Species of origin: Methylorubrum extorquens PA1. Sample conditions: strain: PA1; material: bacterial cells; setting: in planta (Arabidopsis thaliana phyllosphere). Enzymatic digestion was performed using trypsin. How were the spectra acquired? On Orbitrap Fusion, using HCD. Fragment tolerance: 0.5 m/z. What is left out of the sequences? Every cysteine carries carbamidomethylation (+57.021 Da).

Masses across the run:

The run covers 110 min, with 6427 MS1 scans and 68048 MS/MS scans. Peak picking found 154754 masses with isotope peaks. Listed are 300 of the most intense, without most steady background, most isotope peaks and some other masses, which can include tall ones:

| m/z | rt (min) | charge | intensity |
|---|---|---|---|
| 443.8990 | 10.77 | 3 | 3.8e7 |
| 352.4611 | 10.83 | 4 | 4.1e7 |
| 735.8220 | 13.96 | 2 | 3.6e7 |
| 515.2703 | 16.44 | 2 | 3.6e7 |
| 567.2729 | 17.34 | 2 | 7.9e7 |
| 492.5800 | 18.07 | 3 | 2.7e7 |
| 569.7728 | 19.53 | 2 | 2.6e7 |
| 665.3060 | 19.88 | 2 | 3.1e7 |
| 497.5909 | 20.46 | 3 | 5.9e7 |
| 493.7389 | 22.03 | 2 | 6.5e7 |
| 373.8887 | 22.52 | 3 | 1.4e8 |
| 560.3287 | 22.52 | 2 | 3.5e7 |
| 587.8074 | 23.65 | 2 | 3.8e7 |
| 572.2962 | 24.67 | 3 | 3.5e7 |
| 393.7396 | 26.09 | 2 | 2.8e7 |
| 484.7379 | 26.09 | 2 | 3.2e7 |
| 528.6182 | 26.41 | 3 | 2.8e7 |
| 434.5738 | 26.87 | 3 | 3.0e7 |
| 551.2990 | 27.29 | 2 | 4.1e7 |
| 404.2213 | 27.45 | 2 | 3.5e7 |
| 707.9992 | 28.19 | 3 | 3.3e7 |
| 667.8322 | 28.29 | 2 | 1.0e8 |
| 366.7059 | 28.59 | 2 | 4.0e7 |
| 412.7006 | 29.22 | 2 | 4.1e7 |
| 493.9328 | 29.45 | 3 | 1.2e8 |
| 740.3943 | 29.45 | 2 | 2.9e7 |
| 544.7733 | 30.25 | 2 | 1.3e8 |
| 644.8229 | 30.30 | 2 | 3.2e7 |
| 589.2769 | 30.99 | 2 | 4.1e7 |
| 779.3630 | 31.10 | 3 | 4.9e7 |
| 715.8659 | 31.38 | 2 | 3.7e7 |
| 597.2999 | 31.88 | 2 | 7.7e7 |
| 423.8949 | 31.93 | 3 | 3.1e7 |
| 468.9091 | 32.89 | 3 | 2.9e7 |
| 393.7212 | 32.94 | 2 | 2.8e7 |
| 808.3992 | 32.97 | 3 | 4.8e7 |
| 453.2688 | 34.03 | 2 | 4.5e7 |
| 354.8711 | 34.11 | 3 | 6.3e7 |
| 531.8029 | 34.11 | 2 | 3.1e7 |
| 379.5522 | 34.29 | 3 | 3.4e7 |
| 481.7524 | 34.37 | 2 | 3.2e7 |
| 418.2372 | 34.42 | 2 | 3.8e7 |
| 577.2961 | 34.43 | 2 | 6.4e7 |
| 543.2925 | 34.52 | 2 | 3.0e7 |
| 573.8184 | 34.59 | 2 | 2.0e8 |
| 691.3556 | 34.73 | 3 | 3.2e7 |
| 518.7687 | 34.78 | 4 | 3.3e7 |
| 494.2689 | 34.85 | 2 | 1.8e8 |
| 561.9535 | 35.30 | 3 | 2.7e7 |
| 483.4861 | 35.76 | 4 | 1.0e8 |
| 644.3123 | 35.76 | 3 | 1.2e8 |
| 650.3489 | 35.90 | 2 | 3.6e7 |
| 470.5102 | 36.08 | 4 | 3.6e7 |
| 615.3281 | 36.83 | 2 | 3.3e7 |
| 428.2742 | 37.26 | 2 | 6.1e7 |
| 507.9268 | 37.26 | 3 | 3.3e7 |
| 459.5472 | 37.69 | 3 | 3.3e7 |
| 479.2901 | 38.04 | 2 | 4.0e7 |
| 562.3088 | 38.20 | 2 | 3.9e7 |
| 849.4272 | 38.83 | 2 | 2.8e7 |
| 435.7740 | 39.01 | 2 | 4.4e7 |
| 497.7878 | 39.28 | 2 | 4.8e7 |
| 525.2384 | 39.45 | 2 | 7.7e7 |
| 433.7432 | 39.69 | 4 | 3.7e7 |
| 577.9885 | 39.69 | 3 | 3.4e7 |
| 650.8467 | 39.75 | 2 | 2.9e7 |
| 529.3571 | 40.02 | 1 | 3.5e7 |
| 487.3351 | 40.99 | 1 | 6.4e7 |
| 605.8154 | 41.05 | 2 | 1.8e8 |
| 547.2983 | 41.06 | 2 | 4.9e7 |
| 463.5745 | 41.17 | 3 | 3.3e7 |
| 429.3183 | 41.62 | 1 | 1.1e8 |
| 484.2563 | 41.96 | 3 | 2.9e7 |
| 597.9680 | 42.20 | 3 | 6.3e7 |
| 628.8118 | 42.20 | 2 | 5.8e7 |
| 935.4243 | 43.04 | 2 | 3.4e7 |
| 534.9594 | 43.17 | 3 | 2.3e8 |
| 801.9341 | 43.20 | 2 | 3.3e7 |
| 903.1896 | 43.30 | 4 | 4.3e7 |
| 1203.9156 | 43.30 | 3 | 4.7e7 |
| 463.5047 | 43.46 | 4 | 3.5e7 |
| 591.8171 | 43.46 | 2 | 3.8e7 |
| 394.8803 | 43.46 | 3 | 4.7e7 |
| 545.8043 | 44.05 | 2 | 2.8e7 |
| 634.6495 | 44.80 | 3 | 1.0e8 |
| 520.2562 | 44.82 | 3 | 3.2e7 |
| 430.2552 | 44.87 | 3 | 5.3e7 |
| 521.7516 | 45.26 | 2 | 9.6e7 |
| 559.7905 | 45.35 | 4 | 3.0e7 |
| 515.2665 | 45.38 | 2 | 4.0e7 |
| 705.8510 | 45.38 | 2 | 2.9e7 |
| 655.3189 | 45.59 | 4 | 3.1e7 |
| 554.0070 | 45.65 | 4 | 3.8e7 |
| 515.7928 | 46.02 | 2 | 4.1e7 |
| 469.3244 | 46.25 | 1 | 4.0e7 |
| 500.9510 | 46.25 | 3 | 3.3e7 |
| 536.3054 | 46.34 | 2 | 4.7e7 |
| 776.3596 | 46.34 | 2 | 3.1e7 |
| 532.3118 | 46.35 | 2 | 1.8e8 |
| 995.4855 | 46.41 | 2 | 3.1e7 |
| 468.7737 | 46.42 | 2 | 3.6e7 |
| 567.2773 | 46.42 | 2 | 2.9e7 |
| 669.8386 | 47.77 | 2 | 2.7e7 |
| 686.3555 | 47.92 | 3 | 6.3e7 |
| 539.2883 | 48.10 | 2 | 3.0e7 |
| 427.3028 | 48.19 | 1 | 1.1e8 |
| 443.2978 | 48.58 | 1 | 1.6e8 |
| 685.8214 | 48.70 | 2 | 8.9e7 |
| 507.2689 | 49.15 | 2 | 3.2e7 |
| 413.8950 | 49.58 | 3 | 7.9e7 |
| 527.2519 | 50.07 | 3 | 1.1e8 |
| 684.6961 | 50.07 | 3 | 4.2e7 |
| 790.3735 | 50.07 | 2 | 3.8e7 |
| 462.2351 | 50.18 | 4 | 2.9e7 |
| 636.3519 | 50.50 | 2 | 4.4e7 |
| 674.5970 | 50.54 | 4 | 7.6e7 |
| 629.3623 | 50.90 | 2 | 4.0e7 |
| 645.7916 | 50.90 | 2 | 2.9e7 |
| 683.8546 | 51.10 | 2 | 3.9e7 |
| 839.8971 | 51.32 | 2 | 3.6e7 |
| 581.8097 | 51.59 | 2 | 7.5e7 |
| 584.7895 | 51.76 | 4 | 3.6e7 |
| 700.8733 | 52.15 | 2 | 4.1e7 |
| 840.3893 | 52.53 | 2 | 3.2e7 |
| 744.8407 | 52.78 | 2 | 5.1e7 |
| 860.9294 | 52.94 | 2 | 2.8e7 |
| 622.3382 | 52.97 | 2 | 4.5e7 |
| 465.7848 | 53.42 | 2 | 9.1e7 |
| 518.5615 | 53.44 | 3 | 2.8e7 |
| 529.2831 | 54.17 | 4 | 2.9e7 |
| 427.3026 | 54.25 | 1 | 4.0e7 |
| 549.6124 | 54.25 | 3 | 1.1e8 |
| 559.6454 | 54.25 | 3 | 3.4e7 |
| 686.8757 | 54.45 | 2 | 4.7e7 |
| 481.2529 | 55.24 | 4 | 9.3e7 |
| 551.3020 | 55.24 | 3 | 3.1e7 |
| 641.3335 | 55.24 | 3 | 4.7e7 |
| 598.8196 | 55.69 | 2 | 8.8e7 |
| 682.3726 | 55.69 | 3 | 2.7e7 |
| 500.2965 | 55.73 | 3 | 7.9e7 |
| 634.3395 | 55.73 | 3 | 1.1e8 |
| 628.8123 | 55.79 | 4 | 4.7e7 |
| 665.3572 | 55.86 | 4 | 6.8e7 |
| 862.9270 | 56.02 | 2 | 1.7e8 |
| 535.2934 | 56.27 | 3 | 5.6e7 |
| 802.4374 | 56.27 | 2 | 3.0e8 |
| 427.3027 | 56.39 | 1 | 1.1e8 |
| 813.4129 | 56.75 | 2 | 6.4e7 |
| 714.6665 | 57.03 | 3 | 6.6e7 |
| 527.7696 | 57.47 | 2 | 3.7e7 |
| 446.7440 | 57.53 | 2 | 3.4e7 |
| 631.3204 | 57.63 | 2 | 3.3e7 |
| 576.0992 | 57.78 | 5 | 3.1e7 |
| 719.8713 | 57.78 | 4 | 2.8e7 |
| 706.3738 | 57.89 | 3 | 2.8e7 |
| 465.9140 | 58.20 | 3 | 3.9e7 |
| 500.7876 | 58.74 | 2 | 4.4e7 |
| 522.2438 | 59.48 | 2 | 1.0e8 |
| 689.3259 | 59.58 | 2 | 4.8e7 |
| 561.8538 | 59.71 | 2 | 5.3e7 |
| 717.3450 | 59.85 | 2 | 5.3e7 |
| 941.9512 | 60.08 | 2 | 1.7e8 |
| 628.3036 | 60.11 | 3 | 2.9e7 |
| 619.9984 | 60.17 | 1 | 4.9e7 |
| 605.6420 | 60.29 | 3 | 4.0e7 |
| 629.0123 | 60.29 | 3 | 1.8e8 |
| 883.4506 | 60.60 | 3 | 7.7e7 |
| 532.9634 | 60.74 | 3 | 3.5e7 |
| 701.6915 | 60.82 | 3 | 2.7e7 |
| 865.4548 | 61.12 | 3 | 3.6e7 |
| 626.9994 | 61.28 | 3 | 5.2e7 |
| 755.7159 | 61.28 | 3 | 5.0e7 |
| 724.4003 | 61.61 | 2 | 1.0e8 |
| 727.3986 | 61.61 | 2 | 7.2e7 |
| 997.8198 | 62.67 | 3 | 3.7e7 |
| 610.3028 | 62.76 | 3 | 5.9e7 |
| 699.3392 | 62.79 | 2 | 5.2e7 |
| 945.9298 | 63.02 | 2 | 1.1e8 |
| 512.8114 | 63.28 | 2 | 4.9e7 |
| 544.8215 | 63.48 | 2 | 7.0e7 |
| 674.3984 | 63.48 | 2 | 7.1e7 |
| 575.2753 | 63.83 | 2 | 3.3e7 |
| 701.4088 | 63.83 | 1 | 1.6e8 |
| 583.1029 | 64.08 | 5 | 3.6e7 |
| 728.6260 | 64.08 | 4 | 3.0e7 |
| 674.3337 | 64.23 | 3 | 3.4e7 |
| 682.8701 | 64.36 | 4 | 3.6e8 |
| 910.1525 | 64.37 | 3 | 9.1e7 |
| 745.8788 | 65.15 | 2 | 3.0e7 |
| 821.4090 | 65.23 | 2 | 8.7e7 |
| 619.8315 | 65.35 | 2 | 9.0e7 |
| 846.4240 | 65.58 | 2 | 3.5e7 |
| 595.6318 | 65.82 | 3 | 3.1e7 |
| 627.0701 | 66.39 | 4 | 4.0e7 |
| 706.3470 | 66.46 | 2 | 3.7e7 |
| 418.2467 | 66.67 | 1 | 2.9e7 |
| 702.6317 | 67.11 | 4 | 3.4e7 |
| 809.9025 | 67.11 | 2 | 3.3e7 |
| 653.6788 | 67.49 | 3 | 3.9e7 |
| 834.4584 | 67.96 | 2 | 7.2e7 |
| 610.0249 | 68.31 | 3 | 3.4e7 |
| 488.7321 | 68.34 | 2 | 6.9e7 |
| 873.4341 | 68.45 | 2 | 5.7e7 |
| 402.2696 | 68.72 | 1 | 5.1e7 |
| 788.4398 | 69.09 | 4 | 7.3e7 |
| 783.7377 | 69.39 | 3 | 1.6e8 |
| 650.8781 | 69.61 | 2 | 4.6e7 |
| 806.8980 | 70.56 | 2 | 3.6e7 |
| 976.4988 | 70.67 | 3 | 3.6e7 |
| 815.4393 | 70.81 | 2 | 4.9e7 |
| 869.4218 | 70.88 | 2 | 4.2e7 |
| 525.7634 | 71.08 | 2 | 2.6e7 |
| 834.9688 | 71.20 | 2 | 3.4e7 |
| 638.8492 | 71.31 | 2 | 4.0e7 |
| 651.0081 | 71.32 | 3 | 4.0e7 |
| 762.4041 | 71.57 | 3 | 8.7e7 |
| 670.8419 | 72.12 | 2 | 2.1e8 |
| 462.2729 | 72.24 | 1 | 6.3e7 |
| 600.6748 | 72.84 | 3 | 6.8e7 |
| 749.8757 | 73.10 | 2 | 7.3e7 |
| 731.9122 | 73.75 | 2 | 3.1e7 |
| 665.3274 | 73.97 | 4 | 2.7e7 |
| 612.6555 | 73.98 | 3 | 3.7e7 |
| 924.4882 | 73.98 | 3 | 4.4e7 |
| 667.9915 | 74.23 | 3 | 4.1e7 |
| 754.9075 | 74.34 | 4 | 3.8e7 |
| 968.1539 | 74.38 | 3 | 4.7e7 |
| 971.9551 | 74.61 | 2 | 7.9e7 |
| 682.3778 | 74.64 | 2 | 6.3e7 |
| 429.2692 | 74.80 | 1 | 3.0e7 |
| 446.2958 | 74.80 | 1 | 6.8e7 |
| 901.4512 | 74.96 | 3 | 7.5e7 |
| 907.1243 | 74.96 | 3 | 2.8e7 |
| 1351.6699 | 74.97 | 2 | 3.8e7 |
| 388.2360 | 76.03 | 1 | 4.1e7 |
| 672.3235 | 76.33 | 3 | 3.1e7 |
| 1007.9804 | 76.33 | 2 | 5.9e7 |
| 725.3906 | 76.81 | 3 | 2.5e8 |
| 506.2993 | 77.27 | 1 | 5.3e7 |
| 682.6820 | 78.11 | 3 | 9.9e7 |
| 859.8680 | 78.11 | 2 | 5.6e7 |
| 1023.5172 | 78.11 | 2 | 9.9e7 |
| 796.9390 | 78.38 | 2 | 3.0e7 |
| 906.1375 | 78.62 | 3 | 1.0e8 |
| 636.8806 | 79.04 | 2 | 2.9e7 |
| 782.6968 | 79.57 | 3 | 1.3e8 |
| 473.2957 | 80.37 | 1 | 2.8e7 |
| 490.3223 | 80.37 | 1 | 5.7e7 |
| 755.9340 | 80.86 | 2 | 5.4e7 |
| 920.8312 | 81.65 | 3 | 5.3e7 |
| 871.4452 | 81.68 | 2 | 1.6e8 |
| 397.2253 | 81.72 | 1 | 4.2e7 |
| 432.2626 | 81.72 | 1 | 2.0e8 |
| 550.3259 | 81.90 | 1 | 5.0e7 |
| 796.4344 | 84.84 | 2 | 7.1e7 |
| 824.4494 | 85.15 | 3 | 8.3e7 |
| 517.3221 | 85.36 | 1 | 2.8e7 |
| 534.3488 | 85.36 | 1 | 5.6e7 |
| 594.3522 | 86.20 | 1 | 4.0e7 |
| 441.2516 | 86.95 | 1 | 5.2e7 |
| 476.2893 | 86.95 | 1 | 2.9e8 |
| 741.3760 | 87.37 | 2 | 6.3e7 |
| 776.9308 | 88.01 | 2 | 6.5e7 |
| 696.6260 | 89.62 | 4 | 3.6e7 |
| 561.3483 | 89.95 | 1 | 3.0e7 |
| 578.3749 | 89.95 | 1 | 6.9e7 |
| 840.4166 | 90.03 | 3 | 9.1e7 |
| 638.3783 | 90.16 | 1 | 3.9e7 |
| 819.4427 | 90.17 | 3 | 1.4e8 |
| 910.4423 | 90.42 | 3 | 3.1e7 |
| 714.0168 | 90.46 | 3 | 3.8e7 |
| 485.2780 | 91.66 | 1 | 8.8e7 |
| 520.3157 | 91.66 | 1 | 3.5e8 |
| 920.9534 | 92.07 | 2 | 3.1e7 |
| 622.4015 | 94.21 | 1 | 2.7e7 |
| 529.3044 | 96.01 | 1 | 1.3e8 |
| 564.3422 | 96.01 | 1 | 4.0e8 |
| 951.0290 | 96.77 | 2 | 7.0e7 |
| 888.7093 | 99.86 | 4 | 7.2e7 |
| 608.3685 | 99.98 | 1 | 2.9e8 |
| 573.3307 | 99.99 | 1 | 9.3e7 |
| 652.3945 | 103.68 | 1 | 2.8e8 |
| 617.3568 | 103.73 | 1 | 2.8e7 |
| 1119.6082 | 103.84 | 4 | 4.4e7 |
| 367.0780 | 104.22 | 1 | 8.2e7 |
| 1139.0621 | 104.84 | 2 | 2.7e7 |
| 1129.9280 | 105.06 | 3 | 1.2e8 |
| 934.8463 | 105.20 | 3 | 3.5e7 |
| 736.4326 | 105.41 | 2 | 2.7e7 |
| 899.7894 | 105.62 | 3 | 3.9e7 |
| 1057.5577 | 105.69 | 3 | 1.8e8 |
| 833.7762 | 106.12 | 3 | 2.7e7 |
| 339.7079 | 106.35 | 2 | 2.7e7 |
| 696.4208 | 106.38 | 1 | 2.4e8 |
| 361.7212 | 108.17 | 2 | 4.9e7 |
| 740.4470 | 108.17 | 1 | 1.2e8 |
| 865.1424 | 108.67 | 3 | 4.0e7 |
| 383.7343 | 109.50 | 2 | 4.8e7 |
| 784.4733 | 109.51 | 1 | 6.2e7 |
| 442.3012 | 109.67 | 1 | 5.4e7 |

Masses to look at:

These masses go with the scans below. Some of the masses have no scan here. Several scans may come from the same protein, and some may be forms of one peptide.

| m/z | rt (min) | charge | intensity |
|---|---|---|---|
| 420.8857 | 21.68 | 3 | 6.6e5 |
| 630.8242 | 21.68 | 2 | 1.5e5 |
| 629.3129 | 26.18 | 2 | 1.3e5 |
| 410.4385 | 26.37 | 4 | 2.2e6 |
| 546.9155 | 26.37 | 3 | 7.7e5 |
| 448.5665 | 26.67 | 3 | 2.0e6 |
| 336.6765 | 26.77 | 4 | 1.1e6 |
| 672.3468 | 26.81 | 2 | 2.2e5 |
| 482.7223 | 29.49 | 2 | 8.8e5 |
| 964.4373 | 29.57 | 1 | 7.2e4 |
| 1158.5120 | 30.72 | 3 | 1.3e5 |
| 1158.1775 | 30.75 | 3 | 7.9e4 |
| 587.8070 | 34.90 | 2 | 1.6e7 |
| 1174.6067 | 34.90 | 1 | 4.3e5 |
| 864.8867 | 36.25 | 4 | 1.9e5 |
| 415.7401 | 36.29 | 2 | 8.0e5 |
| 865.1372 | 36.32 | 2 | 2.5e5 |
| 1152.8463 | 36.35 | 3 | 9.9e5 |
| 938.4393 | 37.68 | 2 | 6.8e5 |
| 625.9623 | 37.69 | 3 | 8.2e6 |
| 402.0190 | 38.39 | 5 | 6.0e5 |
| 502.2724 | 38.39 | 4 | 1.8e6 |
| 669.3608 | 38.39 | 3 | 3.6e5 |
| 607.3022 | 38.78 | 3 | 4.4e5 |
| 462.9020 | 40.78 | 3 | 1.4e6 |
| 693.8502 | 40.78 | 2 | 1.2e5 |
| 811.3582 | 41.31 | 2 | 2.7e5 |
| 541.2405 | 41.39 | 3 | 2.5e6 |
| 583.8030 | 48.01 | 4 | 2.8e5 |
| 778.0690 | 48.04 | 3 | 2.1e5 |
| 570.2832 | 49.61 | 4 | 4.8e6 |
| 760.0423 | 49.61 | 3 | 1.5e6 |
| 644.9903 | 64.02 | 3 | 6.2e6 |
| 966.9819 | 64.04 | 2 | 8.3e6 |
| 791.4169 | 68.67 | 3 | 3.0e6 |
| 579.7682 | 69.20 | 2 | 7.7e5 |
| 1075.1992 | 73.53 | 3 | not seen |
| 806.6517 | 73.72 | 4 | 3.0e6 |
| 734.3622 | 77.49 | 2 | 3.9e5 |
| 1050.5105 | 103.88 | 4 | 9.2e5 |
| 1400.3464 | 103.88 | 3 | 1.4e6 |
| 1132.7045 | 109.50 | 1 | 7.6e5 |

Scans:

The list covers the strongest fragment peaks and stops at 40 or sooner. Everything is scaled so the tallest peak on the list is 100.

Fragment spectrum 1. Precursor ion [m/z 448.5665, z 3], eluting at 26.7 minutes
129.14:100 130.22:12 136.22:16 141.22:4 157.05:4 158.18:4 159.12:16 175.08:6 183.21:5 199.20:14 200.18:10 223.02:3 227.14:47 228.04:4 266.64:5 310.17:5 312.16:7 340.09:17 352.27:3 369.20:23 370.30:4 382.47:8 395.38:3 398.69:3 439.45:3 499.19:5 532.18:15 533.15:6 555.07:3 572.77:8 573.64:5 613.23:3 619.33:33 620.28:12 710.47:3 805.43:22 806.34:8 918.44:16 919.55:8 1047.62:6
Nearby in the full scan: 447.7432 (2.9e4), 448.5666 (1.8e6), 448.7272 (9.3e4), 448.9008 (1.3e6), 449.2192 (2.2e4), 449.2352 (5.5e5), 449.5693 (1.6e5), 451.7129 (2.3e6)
Peak labels:
136.22  Imm-Y
158.18  y1-NH3
159.12  Imm-W
175.08  y1
183.21  b2-NH3
266.64  y4²⁺
310.17  y5²⁺
312.16  y2
352.27  y3-NH3
369.20  y3
370.30  y3 iso1
382.47  y9³⁺
532.18  y4
533.15  y4 iso1
572.77  y9²⁺
619.33  y5
620.28  y5 iso1
805.43  y6
806.34  y6 iso1
918.44  y7
919.55  y7 iso1
1047.62  y8
Match: AKPEIWSYGHR
Estimated probability: 99%
Other candidates: none
From: PQQ-dependent aldose sugar dehydrogenase (Asd), signal peptide (yliI, A0A1P8QND1, Methylorubrum extorquens)

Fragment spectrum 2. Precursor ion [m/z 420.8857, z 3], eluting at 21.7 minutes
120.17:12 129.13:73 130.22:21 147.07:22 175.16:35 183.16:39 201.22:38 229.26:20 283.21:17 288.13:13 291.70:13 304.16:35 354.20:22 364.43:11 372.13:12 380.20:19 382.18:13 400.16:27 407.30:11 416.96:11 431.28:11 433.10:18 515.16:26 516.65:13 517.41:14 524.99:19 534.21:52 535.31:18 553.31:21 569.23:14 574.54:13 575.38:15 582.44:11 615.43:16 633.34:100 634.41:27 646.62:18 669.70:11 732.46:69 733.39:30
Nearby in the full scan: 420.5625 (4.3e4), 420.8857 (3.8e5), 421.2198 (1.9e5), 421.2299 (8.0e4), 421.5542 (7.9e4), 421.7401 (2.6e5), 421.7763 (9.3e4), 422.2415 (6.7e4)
Peak labels:
175.16  y1
201.22  a2
229.26  b2
304.16  y2
364.43  b7²⁺
433.10  y3
516.65  y9²⁺
534.21  y4
535.31  y4 iso1
574.54  y10²⁺
633.34  y5
634.41  y5 iso1
732.46  y6
733.39  y6 iso1
Match: LDGDKVVTEER
Estimated probability: 99%
Other candidates: none
From: PQQ-dependent aldose sugar dehydrogenase (Asd), signal peptide (yliI, A0A1P8QND1, Methylorubrum extorquens)

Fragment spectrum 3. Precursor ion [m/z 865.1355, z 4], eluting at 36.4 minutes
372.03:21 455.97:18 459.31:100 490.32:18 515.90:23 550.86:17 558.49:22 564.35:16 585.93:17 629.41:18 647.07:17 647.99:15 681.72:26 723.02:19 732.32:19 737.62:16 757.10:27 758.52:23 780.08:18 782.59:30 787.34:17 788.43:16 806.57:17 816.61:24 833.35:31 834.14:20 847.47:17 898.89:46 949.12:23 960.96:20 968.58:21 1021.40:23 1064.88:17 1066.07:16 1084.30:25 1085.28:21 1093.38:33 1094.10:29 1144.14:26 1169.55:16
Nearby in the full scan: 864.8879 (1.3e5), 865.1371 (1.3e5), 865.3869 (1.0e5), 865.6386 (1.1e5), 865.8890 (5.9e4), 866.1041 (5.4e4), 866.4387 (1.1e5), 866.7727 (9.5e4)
Peak labels:
459.31  y4
558.49  y5
737.62  b18²⁺
758.52  y7
782.59  y15²⁺
833.35  y16²⁺
898.89  y17²⁺
949.12  y18²⁺
1021.40  y20²⁺
1064.88  y21²⁺
1084.30  b13 or y22-H2O²⁺
1093.38  y22²⁺
Match: SGSGTTSSSASSSSTGSGSTMTTTGDGDCVVTVPSKK picked at isotope +1
Estimated probability: 90%
Other candidates: none
From: Glycosyl hydrolase (Mchl_2488, B7L0V9, Methylorubrum extorquens)

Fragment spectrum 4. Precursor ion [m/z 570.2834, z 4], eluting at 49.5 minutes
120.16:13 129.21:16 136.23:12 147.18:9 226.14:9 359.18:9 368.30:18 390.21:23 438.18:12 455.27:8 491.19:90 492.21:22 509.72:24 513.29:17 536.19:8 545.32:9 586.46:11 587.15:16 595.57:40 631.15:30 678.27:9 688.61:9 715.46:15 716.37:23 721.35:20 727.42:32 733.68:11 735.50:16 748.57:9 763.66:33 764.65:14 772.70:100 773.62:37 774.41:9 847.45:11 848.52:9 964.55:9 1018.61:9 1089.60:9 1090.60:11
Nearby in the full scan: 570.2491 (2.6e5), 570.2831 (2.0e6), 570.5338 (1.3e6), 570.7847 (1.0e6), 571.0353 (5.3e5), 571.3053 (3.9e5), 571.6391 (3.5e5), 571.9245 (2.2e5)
Peak labels:
120.16  Imm-F
147.18  y1
368.30  y7²⁺
390.21  y4
491.19  y5
492.21  y5 iso1
545.32  b10²⁺
586.46  y11-H2O²⁺
595.57  y11²⁺
631.15  y12²⁺ or b5
678.27  y19³⁺
715.46  b13²⁺ or b6-NH3
716.37  y14²⁺
727.42  y20³⁺
735.50  y7
763.66  b14-H2O²⁺
772.70  b14²⁺
847.45  b7
964.55  y9 or b18-H2O²⁺
1018.61  b9
1089.60  b10
Match: VFRIDTDGNAPKDNPFTGGEK
Estimated probability: 99%
Other candidates: none
From: PQQ-dependent aldose sugar dehydrogenase (Asd), signal peptide (yliI, A0A1P8QND1, Methylorubrum extorquens)

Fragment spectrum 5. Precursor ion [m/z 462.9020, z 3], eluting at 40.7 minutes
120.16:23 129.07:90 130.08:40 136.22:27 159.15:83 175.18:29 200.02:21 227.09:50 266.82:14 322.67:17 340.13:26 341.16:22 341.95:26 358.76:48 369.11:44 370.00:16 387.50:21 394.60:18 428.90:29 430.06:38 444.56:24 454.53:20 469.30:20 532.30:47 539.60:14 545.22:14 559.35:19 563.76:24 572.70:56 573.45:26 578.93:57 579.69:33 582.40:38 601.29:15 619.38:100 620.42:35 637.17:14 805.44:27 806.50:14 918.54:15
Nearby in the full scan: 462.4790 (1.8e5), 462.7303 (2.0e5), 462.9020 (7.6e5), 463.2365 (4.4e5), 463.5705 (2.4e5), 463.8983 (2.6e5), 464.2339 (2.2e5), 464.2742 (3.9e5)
Relative to scan 1, this peptide measures about 43.01 Da heavier. The peaks in common include scan 1's y1, y3, y4, y4²⁺, y5, y6, y7 and y9²⁺.
Peak labels:
136.22  Imm-Y
159.15  Imm-W
175.18  y1
266.82  y4²⁺
340.13  b3
369.11  y3
469.30  b4
532.30  y4
572.70  y9²⁺
582.40  b5
601.29  y5-H2O
619.38  y5
620.42  y5 iso1
637.17  y10²⁺
805.44  y6
806.50  y6 iso1
918.54  y7
Match: [+43.0058]-AKPEIWSYGHR
Estimated probability: 85%
Other candidates: another sequence or form (confidence 15%)
From: PQQ-dependent aldose sugar dehydrogenase (Asd), signal peptide (yliI, A0A1P8QND1, Methylorubrum extorquens)

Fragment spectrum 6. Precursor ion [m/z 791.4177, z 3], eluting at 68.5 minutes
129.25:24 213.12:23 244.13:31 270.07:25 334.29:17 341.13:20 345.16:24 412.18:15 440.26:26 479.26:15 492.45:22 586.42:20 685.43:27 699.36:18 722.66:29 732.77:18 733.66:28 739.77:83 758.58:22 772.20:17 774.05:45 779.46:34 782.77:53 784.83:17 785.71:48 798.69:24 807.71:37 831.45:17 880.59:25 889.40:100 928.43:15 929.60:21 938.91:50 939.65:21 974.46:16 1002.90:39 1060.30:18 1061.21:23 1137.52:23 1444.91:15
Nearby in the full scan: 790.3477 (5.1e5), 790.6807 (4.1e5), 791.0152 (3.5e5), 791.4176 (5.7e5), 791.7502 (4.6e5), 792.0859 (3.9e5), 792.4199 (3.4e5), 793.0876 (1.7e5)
Peak labels:
129.25  a2 or y1-H2O
244.13  y2
341.13  a4
345.16  y3
440.26  y4-H2O
479.26  b6-H2O
492.45  y9²⁺
586.42  y5
685.43  y6
722.66  y13²⁺
739.77  y21³⁺
758.58  y22³⁺
772.20  y14²⁺
785.71  precursor-H2O³⁺
798.69  y7 or y15-H2O²⁺
807.71  y15²⁺
889.40  y16²⁺
929.60  b10 or y17-H2O²⁺
938.91  y17²⁺
974.46  y18²⁺
1002.90  y19²⁺
1060.30  y20²⁺
1137.52  y22²⁺
Match: VGPDGAVYAVTEDDGQIVKLTPK
Estimated probability: 99%
Other candidates: none
From: PQQ-dependent aldose sugar dehydrogenase (Asd), signal peptide (yliI, A0A1P8QND1, Methylorubrum extorquens)

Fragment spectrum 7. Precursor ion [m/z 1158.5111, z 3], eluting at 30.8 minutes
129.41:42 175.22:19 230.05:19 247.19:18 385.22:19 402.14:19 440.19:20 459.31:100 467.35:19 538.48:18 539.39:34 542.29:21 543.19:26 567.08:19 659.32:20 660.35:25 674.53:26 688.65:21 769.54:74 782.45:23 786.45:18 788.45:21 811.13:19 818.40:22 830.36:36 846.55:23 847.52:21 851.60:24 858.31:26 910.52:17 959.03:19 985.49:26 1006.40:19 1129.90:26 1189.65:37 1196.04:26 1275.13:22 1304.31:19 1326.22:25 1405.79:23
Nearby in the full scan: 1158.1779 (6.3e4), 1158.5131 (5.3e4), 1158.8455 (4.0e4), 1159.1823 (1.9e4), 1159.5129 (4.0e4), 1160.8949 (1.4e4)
Peak labels:
459.31  y4
567.08  y10²⁺
659.32  y6
782.45  y15²⁺
910.52  b11
1006.40  b23²⁺
1189.65  y11
Match: SGSGTTSSSASSSSTGSGSTM[+15.9949]TTTGDGDCVVTVPSKK picked at isotope +1
Estimated probability: 60%
Other candidates: another sequence or form (confidence 40%)
From: Glycosyl hydrolase (Mchl_2488, B7L0V9, Methylorubrum extorquens), if the peptide is right

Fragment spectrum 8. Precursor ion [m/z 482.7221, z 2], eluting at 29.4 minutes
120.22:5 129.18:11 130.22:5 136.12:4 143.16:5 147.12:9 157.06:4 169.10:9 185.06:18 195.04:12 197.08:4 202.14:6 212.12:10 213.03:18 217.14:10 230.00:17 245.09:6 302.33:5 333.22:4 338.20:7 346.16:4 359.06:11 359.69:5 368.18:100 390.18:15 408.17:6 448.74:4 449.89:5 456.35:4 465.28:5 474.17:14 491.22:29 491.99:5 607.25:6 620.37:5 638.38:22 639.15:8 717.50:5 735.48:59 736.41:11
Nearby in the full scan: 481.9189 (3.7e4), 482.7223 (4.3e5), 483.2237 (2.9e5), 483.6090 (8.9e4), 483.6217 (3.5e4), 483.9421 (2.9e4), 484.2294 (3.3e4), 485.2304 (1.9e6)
Compared with scan 4, the neutral mass is about 1313.67 Da lighter. Recurring here: that scan's y1, y4, y5, y7 and y7²⁺.
Peak labels:
120.22  Imm-F
129.18  y1-H2O
147.12  y1
202.14  a2
212.12  b2-H2O
213.03  b2-NH3
230.00  b2
333.22  y3
368.18  y7²⁺
390.18  y4
491.22  y5
620.37  y6-H2O
638.38  y6
735.48  y7
736.41  y7 iso1
Match: DNPFTGGEK
Estimated probability: 99%
Other candidates: none
From: PQQ-dependent aldose sugar dehydrogenase (Asd), signal peptide (yliI, A0A1P8QND1, Methylorubrum extorquens)

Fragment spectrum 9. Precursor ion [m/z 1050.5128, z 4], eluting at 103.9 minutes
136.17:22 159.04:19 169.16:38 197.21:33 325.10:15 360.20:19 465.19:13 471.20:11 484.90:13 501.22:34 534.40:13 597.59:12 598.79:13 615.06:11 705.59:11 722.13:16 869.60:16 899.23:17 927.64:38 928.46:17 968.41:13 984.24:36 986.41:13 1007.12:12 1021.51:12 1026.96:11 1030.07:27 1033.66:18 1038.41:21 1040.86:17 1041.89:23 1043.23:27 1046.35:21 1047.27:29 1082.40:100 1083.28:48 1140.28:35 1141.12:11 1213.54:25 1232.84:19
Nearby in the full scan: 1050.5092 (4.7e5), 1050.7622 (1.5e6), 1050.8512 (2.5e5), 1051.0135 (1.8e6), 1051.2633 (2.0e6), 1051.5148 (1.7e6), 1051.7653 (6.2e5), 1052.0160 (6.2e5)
Peak labels:
136.17  Imm-Y
159.04  Imm-W
325.10  b4-H2O or y5²⁺
360.20  y6²⁺
471.20  b5
501.22  y4
705.59  b15²⁺
899.23  y16²⁺
927.64  y17²⁺
968.41  b11-H2O
984.24  y18²⁺
986.41  b11
1033.66  y19²⁺
1046.35  precursor-H2O⁴⁺
1082.40  y20²⁺
1213.54  b13
1232.84  y22²⁺
Match: IGDGQTQAGGTVQPVYYWDPVIGPSGMALYDKDAFPAWK
Estimated probability: 90%
Other candidates: none
From: PQQ-dependent aldose sugar dehydrogenase (Asd), signal peptide (yliI, A0A1P8QND1, Methylorubrum extorquens)

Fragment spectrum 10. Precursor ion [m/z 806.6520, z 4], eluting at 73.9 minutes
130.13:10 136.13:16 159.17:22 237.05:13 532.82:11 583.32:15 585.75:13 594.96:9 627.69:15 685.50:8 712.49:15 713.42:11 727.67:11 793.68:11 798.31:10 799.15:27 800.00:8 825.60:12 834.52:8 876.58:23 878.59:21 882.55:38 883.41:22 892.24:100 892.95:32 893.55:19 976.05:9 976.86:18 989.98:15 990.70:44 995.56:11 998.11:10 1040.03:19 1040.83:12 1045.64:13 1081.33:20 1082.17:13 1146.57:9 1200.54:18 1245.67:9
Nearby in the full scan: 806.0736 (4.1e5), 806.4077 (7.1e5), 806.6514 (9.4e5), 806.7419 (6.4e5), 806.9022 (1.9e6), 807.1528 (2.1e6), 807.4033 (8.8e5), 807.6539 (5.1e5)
Peak labels:
130.13  y1-NH3
136.13  Imm-Y
159.17  Imm-W
583.32  y5
627.69  b17³⁺
712.49  y6
799.15  b15²⁺
825.60  y7
882.55  y8
883.41  y8 iso1
892.24  b16²⁺
989.98  b18²⁺
995.56  b9
1040.03  b19²⁺
1045.64  y9
1081.33  b20-H2O²⁺
1146.57  y10
1200.54  b22²⁺
1245.67  y11
Match: GGDELNRPRPGLNYGWPVVTYGIEYSGEK
Estimated probability: 90%
Other candidates: none
From: PQQ-dependent aldose sugar dehydrogenase (Asd), signal peptide (yliI, A0A1P8QND1, Methylorubrum extorquens)

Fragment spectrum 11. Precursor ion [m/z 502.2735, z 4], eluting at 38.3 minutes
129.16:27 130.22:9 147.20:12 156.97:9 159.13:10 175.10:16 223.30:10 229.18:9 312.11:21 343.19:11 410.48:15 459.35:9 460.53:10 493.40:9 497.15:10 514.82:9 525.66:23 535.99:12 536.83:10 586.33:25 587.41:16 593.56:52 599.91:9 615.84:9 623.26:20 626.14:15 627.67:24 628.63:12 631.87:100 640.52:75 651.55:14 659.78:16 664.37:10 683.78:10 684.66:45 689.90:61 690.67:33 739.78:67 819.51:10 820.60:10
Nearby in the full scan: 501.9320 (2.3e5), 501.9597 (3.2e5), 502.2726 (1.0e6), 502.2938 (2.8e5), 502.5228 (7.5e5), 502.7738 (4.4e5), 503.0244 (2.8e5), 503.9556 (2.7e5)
Peak labels:
175.10  y1
229.18  b2
312.11  y2
460.53  y11³⁺
525.66  y8²⁺
593.56  y15³⁺
631.87  y16³⁺
640.52  y10²⁺
651.55  y5
689.90  y11²⁺
739.78  y12²⁺
Match: LDGDKVVTEERIPLEHR
Estimated probability: 99%
Other candidates: none
From: PQQ-dependent aldose sugar dehydrogenase (Asd), signal peptide (yliI, A0A1P8QND1, Methylorubrum extorquens)

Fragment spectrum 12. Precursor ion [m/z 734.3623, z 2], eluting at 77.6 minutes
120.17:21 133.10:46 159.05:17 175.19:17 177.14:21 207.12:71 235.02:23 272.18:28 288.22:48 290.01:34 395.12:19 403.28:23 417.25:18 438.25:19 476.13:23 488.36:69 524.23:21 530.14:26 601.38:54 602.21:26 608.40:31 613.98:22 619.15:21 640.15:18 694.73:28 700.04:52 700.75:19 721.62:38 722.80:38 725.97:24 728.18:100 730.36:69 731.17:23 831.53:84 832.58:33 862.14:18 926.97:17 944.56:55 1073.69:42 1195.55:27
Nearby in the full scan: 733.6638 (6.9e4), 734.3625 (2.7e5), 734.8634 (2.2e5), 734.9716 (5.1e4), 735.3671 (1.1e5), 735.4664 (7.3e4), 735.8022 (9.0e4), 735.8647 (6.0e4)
Peak labels:
120.17  Imm-F
175.19  y1
207.12  a2
235.02  b2
288.22  y2
395.12  b3
417.25  y3
488.36  y4
524.23  b4
601.38  y5
602.21  y5 iso1
619.15  b5-H2O
730.36  y6
731.17  y6 iso1
831.53  y7
832.58  y7 iso1
944.56  y8
1073.69  y9
Match: SFCELTEIAELR
Estimated probability: 99%
Other candidates: none
From: Uncharacterized protein (TK0001_0829, A0A2N9AJB0, Methylorubrum extorquens)

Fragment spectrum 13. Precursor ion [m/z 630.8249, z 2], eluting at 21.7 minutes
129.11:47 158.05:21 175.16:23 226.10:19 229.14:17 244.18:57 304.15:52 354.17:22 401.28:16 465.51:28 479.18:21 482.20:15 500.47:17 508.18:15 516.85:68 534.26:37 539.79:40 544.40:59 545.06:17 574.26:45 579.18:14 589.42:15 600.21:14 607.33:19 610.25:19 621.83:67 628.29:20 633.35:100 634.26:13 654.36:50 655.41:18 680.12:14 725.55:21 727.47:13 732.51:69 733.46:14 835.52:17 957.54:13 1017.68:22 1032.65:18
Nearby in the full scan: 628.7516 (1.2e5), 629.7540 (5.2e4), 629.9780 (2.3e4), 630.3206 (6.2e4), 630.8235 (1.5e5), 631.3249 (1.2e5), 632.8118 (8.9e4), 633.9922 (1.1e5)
The same neutral mass as scan 2, in a different charge state and at about the same time. Shared peaks include scan 2's b2, y1, y2, y4, y5, y6, y9²⁺ and y10²⁺.
Peak labels:
158.05  y1-NH3
175.16  y1
229.14  b2
304.15  y2
401.28  b4
516.85  y9²⁺
534.26  y4
574.26  y10²⁺
610.25  b6-H2O
621.83  precursor-H2O²⁺
628.29  b6
633.35  y5
634.26  y5 iso1
727.47  b7
732.51  y6
733.46  y6 iso1
957.54  b9
1032.65  y9
Match: LDGDKVVTEER
Estimated probability: 99%
Other candidates: none
From: PQQ-dependent aldose sugar dehydrogenase (Asd), signal peptide (yliI, A0A1P8QND1, Methylorubrum extorquens)

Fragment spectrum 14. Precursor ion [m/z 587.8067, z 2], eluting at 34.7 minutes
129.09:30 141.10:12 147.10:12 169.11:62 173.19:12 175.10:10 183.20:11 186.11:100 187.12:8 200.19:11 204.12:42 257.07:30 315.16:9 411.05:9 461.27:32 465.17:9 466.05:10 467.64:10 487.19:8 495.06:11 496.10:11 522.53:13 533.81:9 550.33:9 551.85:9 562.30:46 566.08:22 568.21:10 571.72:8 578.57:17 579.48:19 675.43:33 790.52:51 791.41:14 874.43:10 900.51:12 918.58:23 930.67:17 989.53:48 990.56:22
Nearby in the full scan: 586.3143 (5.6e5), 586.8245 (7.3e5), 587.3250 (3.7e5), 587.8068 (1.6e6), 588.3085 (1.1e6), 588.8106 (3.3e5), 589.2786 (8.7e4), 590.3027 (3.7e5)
Peak labels:
129.09  y1-H2O
147.10  y1
169.11  b2-NH3
186.11  b2
204.12  y2
257.07  b3
461.27  y5
550.33  y11-H2O²⁺
562.30  y6
675.43  y7
790.52  y8
791.41  y8 iso1
900.51  y9-H2O
918.58  y9
989.53  y10
990.56  y10 iso1
Match: GQAQDLTSGLGK
Estimated probability: 99%
Other candidates: none
From: PQQ-dependent aldose sugar dehydrogenase (Asd), signal peptide (yliI, A0A1P8QND1, Methylorubrum extorquens)

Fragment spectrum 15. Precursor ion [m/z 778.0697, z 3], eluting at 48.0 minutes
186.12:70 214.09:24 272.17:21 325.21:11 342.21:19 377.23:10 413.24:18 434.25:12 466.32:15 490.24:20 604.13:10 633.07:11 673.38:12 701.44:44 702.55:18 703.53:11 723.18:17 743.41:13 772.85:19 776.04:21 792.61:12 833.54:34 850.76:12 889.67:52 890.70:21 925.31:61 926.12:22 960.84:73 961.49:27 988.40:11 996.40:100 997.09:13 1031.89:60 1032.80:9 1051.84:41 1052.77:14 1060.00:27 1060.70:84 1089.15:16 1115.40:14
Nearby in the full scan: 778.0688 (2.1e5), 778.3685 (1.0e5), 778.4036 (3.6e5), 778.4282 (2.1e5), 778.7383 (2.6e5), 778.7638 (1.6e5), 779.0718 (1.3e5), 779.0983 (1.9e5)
Peak labels:
186.12  a2
214.09  b2
272.17  y2
325.21  b3-NH3
342.21  b3
413.24  b4
466.32  y4
889.67  y15²⁺
925.31  y16²⁺
960.84  y17²⁺
996.40  y18²⁺
1060.00  y19²⁺
Match: NVQAAALDNQGRLWTVEHGPR
Estimated probability: 90%
Other candidates: none
From: PQQ-dependent aldose sugar dehydrogenase (Asd), signal peptide (yliI, A0A1P8QND1, Methylorubrum extorquens)

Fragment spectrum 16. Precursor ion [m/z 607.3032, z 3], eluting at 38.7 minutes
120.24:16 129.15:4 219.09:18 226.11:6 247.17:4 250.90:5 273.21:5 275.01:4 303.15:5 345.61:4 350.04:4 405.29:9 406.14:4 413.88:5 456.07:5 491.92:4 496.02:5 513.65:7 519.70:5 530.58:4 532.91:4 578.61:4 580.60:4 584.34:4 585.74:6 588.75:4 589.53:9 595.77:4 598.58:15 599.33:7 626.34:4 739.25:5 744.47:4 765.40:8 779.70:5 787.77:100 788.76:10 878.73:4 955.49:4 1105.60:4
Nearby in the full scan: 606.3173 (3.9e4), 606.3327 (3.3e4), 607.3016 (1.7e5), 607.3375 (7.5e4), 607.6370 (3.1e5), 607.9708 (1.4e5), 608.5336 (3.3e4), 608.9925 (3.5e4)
Peak labels:
120.24  Imm-F
219.09  a2
247.17  b2
303.15  y5²⁺
496.02  y8²⁺
584.34  b5-NH3
599.33  b10-H2O²⁺
765.40  y6
787.77  y13²⁺
Match: FVPTRDNPQCPIGYR
Estimated probability: 40%
Other candidates: another sequence or form (confidence 60%)
From: Uncharacterized protein (TK0001_0829, A0A2N9AJB0, Methylorubrum extorquens), if the peptide is right

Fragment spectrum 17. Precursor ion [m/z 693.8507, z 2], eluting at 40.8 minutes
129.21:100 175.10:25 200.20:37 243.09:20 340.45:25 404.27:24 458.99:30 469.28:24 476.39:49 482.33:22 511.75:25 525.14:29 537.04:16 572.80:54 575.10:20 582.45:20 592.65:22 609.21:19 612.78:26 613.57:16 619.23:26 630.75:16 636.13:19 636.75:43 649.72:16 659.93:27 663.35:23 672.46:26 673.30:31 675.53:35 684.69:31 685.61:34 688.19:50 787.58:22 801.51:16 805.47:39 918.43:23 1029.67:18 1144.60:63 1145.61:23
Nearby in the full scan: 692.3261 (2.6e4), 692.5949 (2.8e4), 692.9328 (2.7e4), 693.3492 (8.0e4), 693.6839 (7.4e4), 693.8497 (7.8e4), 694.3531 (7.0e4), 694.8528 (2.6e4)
The same neutral mass as scan 5, in a different charge state and at about the same time. The peaks in common include scan 5's b4, b5, y1, y5, y6, y7, y9²⁺ and y10²⁺.
Peak labels:
175.10  y1
243.09  b2
340.45  b3
469.28  b4
572.80  y9²⁺
582.45  b5
619.23  y5
636.75  y10²⁺
684.69  precursor-H2O²⁺
805.47  y6
918.43  y7
1144.60  y9
1145.61  y9 iso1
Match: [+43.0058]-AKPEIWSYGHR
Estimated probability: 80%
Other candidates: another sequence or form (confidence 20%)
From: PQQ-dependent aldose sugar dehydrogenase (Asd), signal peptide (yliI, A0A1P8QND1, Methylorubrum extorquens), if the peptide is right

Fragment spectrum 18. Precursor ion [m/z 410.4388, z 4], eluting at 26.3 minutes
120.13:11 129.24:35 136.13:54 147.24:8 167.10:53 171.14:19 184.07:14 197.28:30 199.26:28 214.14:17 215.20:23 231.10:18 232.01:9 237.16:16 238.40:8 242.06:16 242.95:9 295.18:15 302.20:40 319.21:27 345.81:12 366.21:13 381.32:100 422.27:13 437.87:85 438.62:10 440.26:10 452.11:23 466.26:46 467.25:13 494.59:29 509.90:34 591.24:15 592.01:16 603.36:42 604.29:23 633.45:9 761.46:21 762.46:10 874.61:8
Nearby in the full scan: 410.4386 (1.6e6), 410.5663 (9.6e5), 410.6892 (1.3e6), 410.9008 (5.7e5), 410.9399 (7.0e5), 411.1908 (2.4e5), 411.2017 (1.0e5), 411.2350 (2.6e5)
Peak labels:
120.13  Imm-F
136.13  Imm-Y
242.06  b2-H2O
319.21  y3
366.21  y6²⁺
440.26  b4-H2O
452.11  y8²⁺
466.26  y4
467.25  y4 iso1
509.90  y9²⁺
591.24  y10²⁺
603.36  y5
Match: QMPTYDGDKHFGSR
Estimated probability: 99%
Other candidates: none
From: PQQ-dependent aldose sugar dehydrogenase (Asd), signal peptide (yliI, A0A1P8QND1, Methylorubrum extorquens)

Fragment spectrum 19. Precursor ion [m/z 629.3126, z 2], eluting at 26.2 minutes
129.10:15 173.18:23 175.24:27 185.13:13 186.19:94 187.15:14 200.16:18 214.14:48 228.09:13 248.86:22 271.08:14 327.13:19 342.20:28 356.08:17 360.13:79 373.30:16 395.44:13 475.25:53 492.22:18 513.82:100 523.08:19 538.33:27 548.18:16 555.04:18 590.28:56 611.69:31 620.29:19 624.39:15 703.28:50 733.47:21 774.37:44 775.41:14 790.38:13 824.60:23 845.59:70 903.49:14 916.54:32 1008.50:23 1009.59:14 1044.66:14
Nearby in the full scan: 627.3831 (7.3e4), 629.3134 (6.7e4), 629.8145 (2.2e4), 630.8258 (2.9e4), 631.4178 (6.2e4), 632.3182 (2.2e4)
Relative to scan 15, the neutral mass is about 1074.58 Da lighter. Recurring here: scan 15's b2 and b3. Moved by the same mass, divided by the ion's charge: that scan's y19²⁺ to 523.08 (y10²⁺ here).
Peak labels:
175.24  y1
186.19  a2
214.14  b2
342.20  b3
360.13  y3
475.25  y4
523.08  y10²⁺
538.33  b6-NH3
590.28  y5
620.29  precursor-H2O²⁺
703.28  y6
774.37  y7
775.41  y7 iso1
845.59  y8
916.54  y9
1008.50  b10-H2O
1009.59  b10-H2O iso1
1044.66  y10
Match: NVQAAALDN[+0.9840]QGR
Estimated probability: 95%
Other candidates: none
From: PQQ-dependent aldose sugar dehydrogenase (Asd), signal peptide (yliI, A0A1P8QND1, Methylorubrum extorquens)

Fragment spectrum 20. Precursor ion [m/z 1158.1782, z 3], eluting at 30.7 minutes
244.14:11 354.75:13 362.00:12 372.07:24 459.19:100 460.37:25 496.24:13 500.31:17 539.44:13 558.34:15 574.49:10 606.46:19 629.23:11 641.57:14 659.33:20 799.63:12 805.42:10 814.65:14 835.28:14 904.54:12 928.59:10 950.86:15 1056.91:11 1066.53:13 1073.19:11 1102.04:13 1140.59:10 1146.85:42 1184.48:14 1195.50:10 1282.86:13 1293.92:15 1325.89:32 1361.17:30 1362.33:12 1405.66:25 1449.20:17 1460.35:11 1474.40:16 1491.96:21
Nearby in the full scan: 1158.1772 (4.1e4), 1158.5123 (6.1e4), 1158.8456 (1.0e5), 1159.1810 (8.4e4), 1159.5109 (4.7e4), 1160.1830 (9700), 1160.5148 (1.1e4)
Peak labels:
362.00  y3
372.07  b5-H2O
459.19  y4
460.37  y4 iso1
558.34  y5
659.33  y6
805.42  b10-H2O
1056.91  b24²⁺
1195.50  y24²⁺
1325.89  y27²⁺
1361.17  y28²⁺
1449.20  b32-H2O²⁺
1491.96  y31²⁺
Match: SGSGTTSSSASSSSTGSGSTM[+15.9949]TTTGDGDCVVTVPSKK
Estimated probability: 60%
Other candidates: another sequence or form (confidence 40%)
From: Glycosyl hydrolase (Mchl_2488, B7L0V9, Methylorubrum extorquens), if the peptide is right

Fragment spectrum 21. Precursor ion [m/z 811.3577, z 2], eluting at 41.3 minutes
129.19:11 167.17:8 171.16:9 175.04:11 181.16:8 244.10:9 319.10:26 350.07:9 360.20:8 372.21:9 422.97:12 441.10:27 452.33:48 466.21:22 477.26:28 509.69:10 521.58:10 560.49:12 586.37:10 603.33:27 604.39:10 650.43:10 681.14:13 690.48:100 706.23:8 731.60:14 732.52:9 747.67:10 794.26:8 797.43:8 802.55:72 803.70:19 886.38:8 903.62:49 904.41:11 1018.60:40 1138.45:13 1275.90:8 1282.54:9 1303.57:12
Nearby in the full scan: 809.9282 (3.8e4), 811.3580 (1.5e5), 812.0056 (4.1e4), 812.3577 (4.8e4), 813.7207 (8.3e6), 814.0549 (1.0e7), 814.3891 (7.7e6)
Against scan 18, the neutral mass is about 17.03 Da lighter. Shared peaks include that scan's y3, y4, y5, y8²⁺ and y9²⁺.
Peak labels:
175.04  y1
244.10  y2-H2O
319.10  y3
441.10  b4
452.33  y8²⁺
466.21  y4
509.69  y9²⁺
586.37  b5-H2O or y5-NH3
603.33  y5
690.48  y12²⁺
731.60  y6
732.52  y6 iso1
802.55  precursor-H2O²⁺
886.38  y8-NH3
903.62  y8
1018.60  y9
1138.45  b10-H2O
1282.54  y11
1303.57  b11
Match: [-17.0265]-QMPTYDGDKHFGSR
Estimated probability: 99%
Other candidates: none
From: PQQ-dependent aldose sugar dehydrogenase (Asd), signal peptide (yliI, A0A1P8QND1, Methylorubrum extorquens)

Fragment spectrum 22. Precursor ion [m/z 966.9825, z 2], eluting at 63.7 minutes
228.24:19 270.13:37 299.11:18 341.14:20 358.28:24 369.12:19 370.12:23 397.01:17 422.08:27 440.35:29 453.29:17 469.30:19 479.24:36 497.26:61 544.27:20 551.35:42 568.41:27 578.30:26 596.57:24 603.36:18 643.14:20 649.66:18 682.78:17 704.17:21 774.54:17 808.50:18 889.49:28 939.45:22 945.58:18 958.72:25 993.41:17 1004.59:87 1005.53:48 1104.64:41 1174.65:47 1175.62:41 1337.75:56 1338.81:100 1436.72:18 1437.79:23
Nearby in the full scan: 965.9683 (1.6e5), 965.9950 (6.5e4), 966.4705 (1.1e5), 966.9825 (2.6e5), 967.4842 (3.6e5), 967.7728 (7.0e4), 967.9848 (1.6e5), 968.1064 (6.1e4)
Peak labels:
228.24  y2-H2O
369.12  b4
469.30  a6
479.24  b6-H2O
497.26  b6
544.27  y5
568.41  a7
578.30  b7-H2O
596.57  b7
774.54  y7
1004.59  y9
1005.53  y9 iso1
1174.65  y11
1175.62  y11 iso1
1337.75  y12
1436.72  y13
Match: VGPDGAVYAVTEDDGQIVK
Estimated probability: 90%
Other candidates: none
From: PQQ-dependent aldose sugar dehydrogenase (Asd), signal peptide (yliI, A0A1P8QND1, Methylorubrum extorquens)

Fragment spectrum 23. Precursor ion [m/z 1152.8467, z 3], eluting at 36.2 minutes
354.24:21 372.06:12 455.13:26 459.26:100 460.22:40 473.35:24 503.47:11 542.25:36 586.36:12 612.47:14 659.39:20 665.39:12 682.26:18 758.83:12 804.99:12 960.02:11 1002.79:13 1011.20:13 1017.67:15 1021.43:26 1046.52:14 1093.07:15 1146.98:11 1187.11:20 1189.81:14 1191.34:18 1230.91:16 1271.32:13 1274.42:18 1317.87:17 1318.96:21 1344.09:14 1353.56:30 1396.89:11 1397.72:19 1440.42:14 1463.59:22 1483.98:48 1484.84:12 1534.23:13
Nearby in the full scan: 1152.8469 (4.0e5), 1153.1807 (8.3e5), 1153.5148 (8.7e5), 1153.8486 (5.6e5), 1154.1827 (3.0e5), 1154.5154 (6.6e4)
Peak labels:
372.06  b5-H2O
459.26  y4
460.22  y4 iso1
473.35  b6-H2O
659.39  y6
665.39  b8
1017.67  y9
1021.43  y20²⁺
1093.07  y22²⁺
1146.98  precursor-H2O³⁺
1187.11  y24²⁺
1189.81  y11
1230.91  y25²⁺
1274.42  y26²⁺
1317.87  y27²⁺
1353.56  y28²⁺
1396.89  y29²⁺
1440.42  y30²⁺
1483.98  y31²⁺
1534.23  y32²⁺
Match: SGSGTTSSSASSSSTGSGSTMTTTGDGDCVVTVPSKK
Estimated probability: 90%
Other candidates: none
From: Glycosyl hydrolase (Mchl_2488, B7L0V9, Methylorubrum extorquens)

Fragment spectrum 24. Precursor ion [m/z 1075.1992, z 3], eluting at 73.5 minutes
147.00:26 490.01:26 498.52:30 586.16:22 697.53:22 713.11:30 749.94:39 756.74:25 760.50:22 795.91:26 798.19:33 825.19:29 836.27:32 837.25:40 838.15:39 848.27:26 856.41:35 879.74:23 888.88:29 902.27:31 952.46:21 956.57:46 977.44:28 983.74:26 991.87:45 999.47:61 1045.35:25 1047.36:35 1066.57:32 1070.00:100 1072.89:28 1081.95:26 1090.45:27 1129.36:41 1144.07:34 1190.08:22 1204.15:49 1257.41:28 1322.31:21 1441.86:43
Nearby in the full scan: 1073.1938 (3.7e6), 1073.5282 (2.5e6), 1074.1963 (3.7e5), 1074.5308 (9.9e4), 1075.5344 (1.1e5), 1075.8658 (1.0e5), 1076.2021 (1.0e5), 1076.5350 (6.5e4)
Peak labels:
147.00  y1
498.52  b9²⁺
586.16  b6
795.91  y21³⁺
825.19  y7
977.44  b9-H2O
983.74  b27³⁺
1045.35  y9
1066.57  y19²⁺
1090.45  b20²⁺
1441.86  y13
Match: GGDELNRPRPGLNYGWPVVTYGIEYSGEK
Estimated probability: 90%
Other candidates: none
From: PQQ-dependent aldose sugar dehydrogenase (Asd), signal peptide (yliI, A0A1P8QND1, Methylorubrum extorquens)

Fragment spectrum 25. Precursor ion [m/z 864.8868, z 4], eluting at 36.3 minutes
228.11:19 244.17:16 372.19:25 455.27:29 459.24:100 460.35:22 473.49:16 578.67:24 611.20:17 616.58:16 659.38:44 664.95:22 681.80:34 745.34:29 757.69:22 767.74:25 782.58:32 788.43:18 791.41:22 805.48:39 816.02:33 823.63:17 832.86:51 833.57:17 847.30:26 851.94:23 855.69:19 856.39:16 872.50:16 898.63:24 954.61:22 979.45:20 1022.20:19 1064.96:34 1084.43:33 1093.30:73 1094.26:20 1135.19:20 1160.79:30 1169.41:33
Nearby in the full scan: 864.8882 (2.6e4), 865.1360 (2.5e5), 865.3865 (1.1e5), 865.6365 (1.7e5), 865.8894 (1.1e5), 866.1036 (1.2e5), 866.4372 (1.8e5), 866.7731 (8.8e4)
The same neutral mass as scan 23, in a different charge state and at about the same time. The peaks in common include scan 23's y4, y6 and y22²⁺.
Peak labels:
372.19  b5-H2O
459.24  y4
460.35  y4 iso1
659.38  y6
681.80  y13²⁺
782.58  y15²⁺
832.86  y16²⁺
898.63  y17²⁺
979.45  b12-H2O
1064.96  y21²⁺
1084.43  b13
1093.30  y22²⁺
Match: SGSGTTSSSASSSSTGSGSTMTTTGDGDCVVTVPSKK
Estimated probability: 90%
Other candidates: none
From: Glycosyl hydrolase (Mchl_2488, B7L0V9, Methylorubrum extorquens)

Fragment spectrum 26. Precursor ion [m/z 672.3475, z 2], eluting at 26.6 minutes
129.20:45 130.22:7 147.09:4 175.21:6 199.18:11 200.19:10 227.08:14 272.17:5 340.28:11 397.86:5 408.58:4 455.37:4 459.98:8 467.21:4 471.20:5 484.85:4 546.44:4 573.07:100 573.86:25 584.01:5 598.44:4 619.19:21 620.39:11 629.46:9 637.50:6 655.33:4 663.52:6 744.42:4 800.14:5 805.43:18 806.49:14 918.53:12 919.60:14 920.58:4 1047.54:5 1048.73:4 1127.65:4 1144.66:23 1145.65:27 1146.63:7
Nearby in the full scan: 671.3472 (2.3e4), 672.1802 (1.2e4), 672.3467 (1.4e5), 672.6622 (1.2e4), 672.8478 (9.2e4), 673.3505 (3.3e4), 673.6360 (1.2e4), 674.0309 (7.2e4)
The same neutral mass as scan 1, at another charge and at about the same time. Recurring here: that scan's y1, y5, y6, y7, y8 and y9²⁺.
Peak labels:
175.21  y1
200.19  b2
459.98  y7²⁺
573.07  y9²⁺
619.19  y5
620.39  y5 iso1
663.52  precursor-H2O²⁺
805.43  y6
918.53  y7
1047.54  y8
1048.73  y8 iso1
1127.65  y9-NH3
1144.66  y9
Match: AKPEIWSYGHR
Estimated probability: 99%
Other candidates: none
From: PQQ-dependent aldose sugar dehydrogenase (Asd), signal peptide (yliI, A0A1P8QND1, Methylorubrum extorquens)

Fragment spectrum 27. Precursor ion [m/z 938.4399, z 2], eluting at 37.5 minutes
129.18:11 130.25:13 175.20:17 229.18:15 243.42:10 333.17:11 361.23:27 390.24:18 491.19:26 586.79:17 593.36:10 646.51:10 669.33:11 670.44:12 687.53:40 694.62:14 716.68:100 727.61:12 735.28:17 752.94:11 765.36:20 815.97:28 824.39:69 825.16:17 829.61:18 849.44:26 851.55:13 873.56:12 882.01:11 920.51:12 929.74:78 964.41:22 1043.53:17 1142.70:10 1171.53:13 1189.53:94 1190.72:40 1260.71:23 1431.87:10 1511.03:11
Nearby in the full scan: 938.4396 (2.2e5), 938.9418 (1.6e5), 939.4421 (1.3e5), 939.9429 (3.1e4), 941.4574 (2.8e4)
Compared with scan 4, this peptide measures about 402.24 Da lighter. Recurring here: that scan's y4, y5, y7 and y14²⁺. Shifted by that mass: scan 4's b10 to 687.53 (b7 here).
Peak labels:
129.18  y1-H2O
229.18  b2
333.17  y3
390.24  y4
491.19  y5
669.33  b7-H2O
670.44  b7-NH3
687.53  b7
716.68  y14²⁺
735.28  y7
824.39  y16²⁺
849.44  y8
882.01  y17²⁺
929.74  precursor-H2O²⁺
964.41  y9
1171.53  y11-H2O
1189.53  y11
1190.72  y11 iso1
1260.71  y12
1431.87  y14
Match: IDTDGNAPKDNPFTGGEK
Estimated probability: 99%
Other candidates: none
From: PQQ-dependent aldose sugar dehydrogenase (Asd), signal peptide (yliI, A0A1P8QND1, Methylorubrum extorquens)

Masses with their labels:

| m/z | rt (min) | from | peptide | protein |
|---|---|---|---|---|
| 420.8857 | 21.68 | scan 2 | LDGDKVVTEER | yliI |
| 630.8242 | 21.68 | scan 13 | LDGDKVVTEER | yliI |
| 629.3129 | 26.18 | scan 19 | NVQAAALDN[+0.9840]QGR | yliI |
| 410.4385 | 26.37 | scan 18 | QMPTYDGDKHFGSR | yliI |
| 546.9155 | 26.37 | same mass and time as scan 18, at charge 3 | QMPTYDGDKHFGSR | yliI |
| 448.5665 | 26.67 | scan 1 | AKPEIWSYGHR | yliI |
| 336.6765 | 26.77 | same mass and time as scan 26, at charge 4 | AKPEIWSYGHR | yliI |
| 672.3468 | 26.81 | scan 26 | AKPEIWSYGHR | yliI |
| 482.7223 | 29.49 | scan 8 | DNPFTGGEK | yliI |
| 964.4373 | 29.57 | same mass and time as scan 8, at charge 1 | DNPFTGGEK | yliI |
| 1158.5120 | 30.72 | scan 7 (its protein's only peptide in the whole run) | SGSGTTSSSASSSSTGSGSTM[+15.9949]TTTGDGDCVVTVPSKK picked at isotope +1 (uncertain) | Glycosyl hydrolase (B7L0V9), if the peptide is right (rests on one peptide) |
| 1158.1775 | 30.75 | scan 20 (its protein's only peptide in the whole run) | SGSGTTSSSASSSSTGSGSTM[+15.9949]TTTGDGDCVVTVPSKK (uncertain) | Glycosyl hydrolase (B7L0V9), if the peptide is right (rests on one peptide) |
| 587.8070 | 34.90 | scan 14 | GQAQDLTSGLGK | yliI |
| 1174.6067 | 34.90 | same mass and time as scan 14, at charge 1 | GQAQDLTSGLGK | yliI |
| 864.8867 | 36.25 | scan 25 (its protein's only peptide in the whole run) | SGSGTTSSSASSSSTGSGSTMTTTGDGDCVVTVPSKK | Glycosyl hydrolase (B7L0V9) (rests on one peptide) |
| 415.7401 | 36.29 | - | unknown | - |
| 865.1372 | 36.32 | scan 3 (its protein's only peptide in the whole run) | SGSGTTSSSASSSSTGSGSTMTTTGDGDCVVTVPSKK picked at isotope +1 | Glycosyl hydrolase (B7L0V9) (rests on one peptide) |
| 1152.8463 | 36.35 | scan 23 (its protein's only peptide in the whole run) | SGSGTTSSSASSSSTGSGSTMTTTGDGDCVVTVPSKK | Glycosyl hydrolase (B7L0V9) (rests on one peptide) |
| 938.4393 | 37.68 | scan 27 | IDTDGNAPKDNPFTGGEK | yliI |
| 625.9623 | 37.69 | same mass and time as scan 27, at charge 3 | IDTDGNAPKDNPFTGGEK | yliI |
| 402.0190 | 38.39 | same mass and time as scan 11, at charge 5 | LDGDKVVTEERIPLEHR | yliI |
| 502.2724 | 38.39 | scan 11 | LDGDKVVTEERIPLEHR | yliI |
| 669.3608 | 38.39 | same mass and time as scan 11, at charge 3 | LDGDKVVTEERIPLEHR | yliI |
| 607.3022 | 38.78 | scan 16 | FVPTRDNPQCPIGYR (only a guess) | Uncharacterized protein (A0A2N9AJB0), if the peptide is right |
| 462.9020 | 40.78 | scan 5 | [+43.0058]-AKPEIWSYGHR | yliI |
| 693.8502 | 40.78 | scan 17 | [+43.0058]-AKPEIWSYGHR (uncertain) | yliI, if the peptide is right |
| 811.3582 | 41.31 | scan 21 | [-17.0265]-QMPTYDGDKHFGSR | yliI |
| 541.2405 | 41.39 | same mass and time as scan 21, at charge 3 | [-17.0265]-QMPTYDGDKHFGSR | yliI |
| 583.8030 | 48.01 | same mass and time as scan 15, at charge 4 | NVQAAALDNQGRLWTVEHGPR | yliI |
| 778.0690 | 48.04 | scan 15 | NVQAAALDNQGRLWTVEHGPR | yliI |
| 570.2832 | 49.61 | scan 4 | VFRIDTDGNAPKDNPFTGGEK | yliI |
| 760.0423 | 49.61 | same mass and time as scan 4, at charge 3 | VFRIDTDGNAPKDNPFTGGEK | yliI |
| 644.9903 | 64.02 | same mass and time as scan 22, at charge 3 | VGPDGAVYAVTEDDGQIVK | yliI |
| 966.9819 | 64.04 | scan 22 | VGPDGAVYAVTEDDGQIVK | yliI |
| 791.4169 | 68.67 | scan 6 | VGPDGAVYAVTEDDGQIVKLTPK | yliI |
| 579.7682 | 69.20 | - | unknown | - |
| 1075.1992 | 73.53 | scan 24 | GGDELNRPRPGLNYGWPVVTYGIEYSGEK | yliI |
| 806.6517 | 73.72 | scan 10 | GGDELNRPRPGLNYGWPVVTYGIEYSGEK | yliI |
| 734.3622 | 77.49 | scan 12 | SFCELTEIAELR | Uncharacterized protein (A0A2N9AJB0) |
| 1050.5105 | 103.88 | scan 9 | IGDGQTQAGGTVQPVYYWDPVIGPSGMALYDKDAFPAWK | yliI |
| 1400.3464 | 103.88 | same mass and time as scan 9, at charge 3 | IGDGQTQAGGTVQPVYYWDPVIGPSGMALYDKDAFPAWK | yliI |
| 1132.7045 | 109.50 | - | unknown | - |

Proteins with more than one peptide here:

- Scans 1, 2, 4, 5, 6, 8, 9, 10, 11, 13, 14, 15, 18, 19, 21, 22, 24, 26 and 27: 14 peptides of PQQ-dependent aldose sugar dehydrogenase (Asd), signal peptide (yliI, A0A1P8QND1, Methylorubrum extorquens). These scans cover residues 195-208, 231-363, 381-397 and 403-425 of its 428 residues. Scan 17 may belong here too.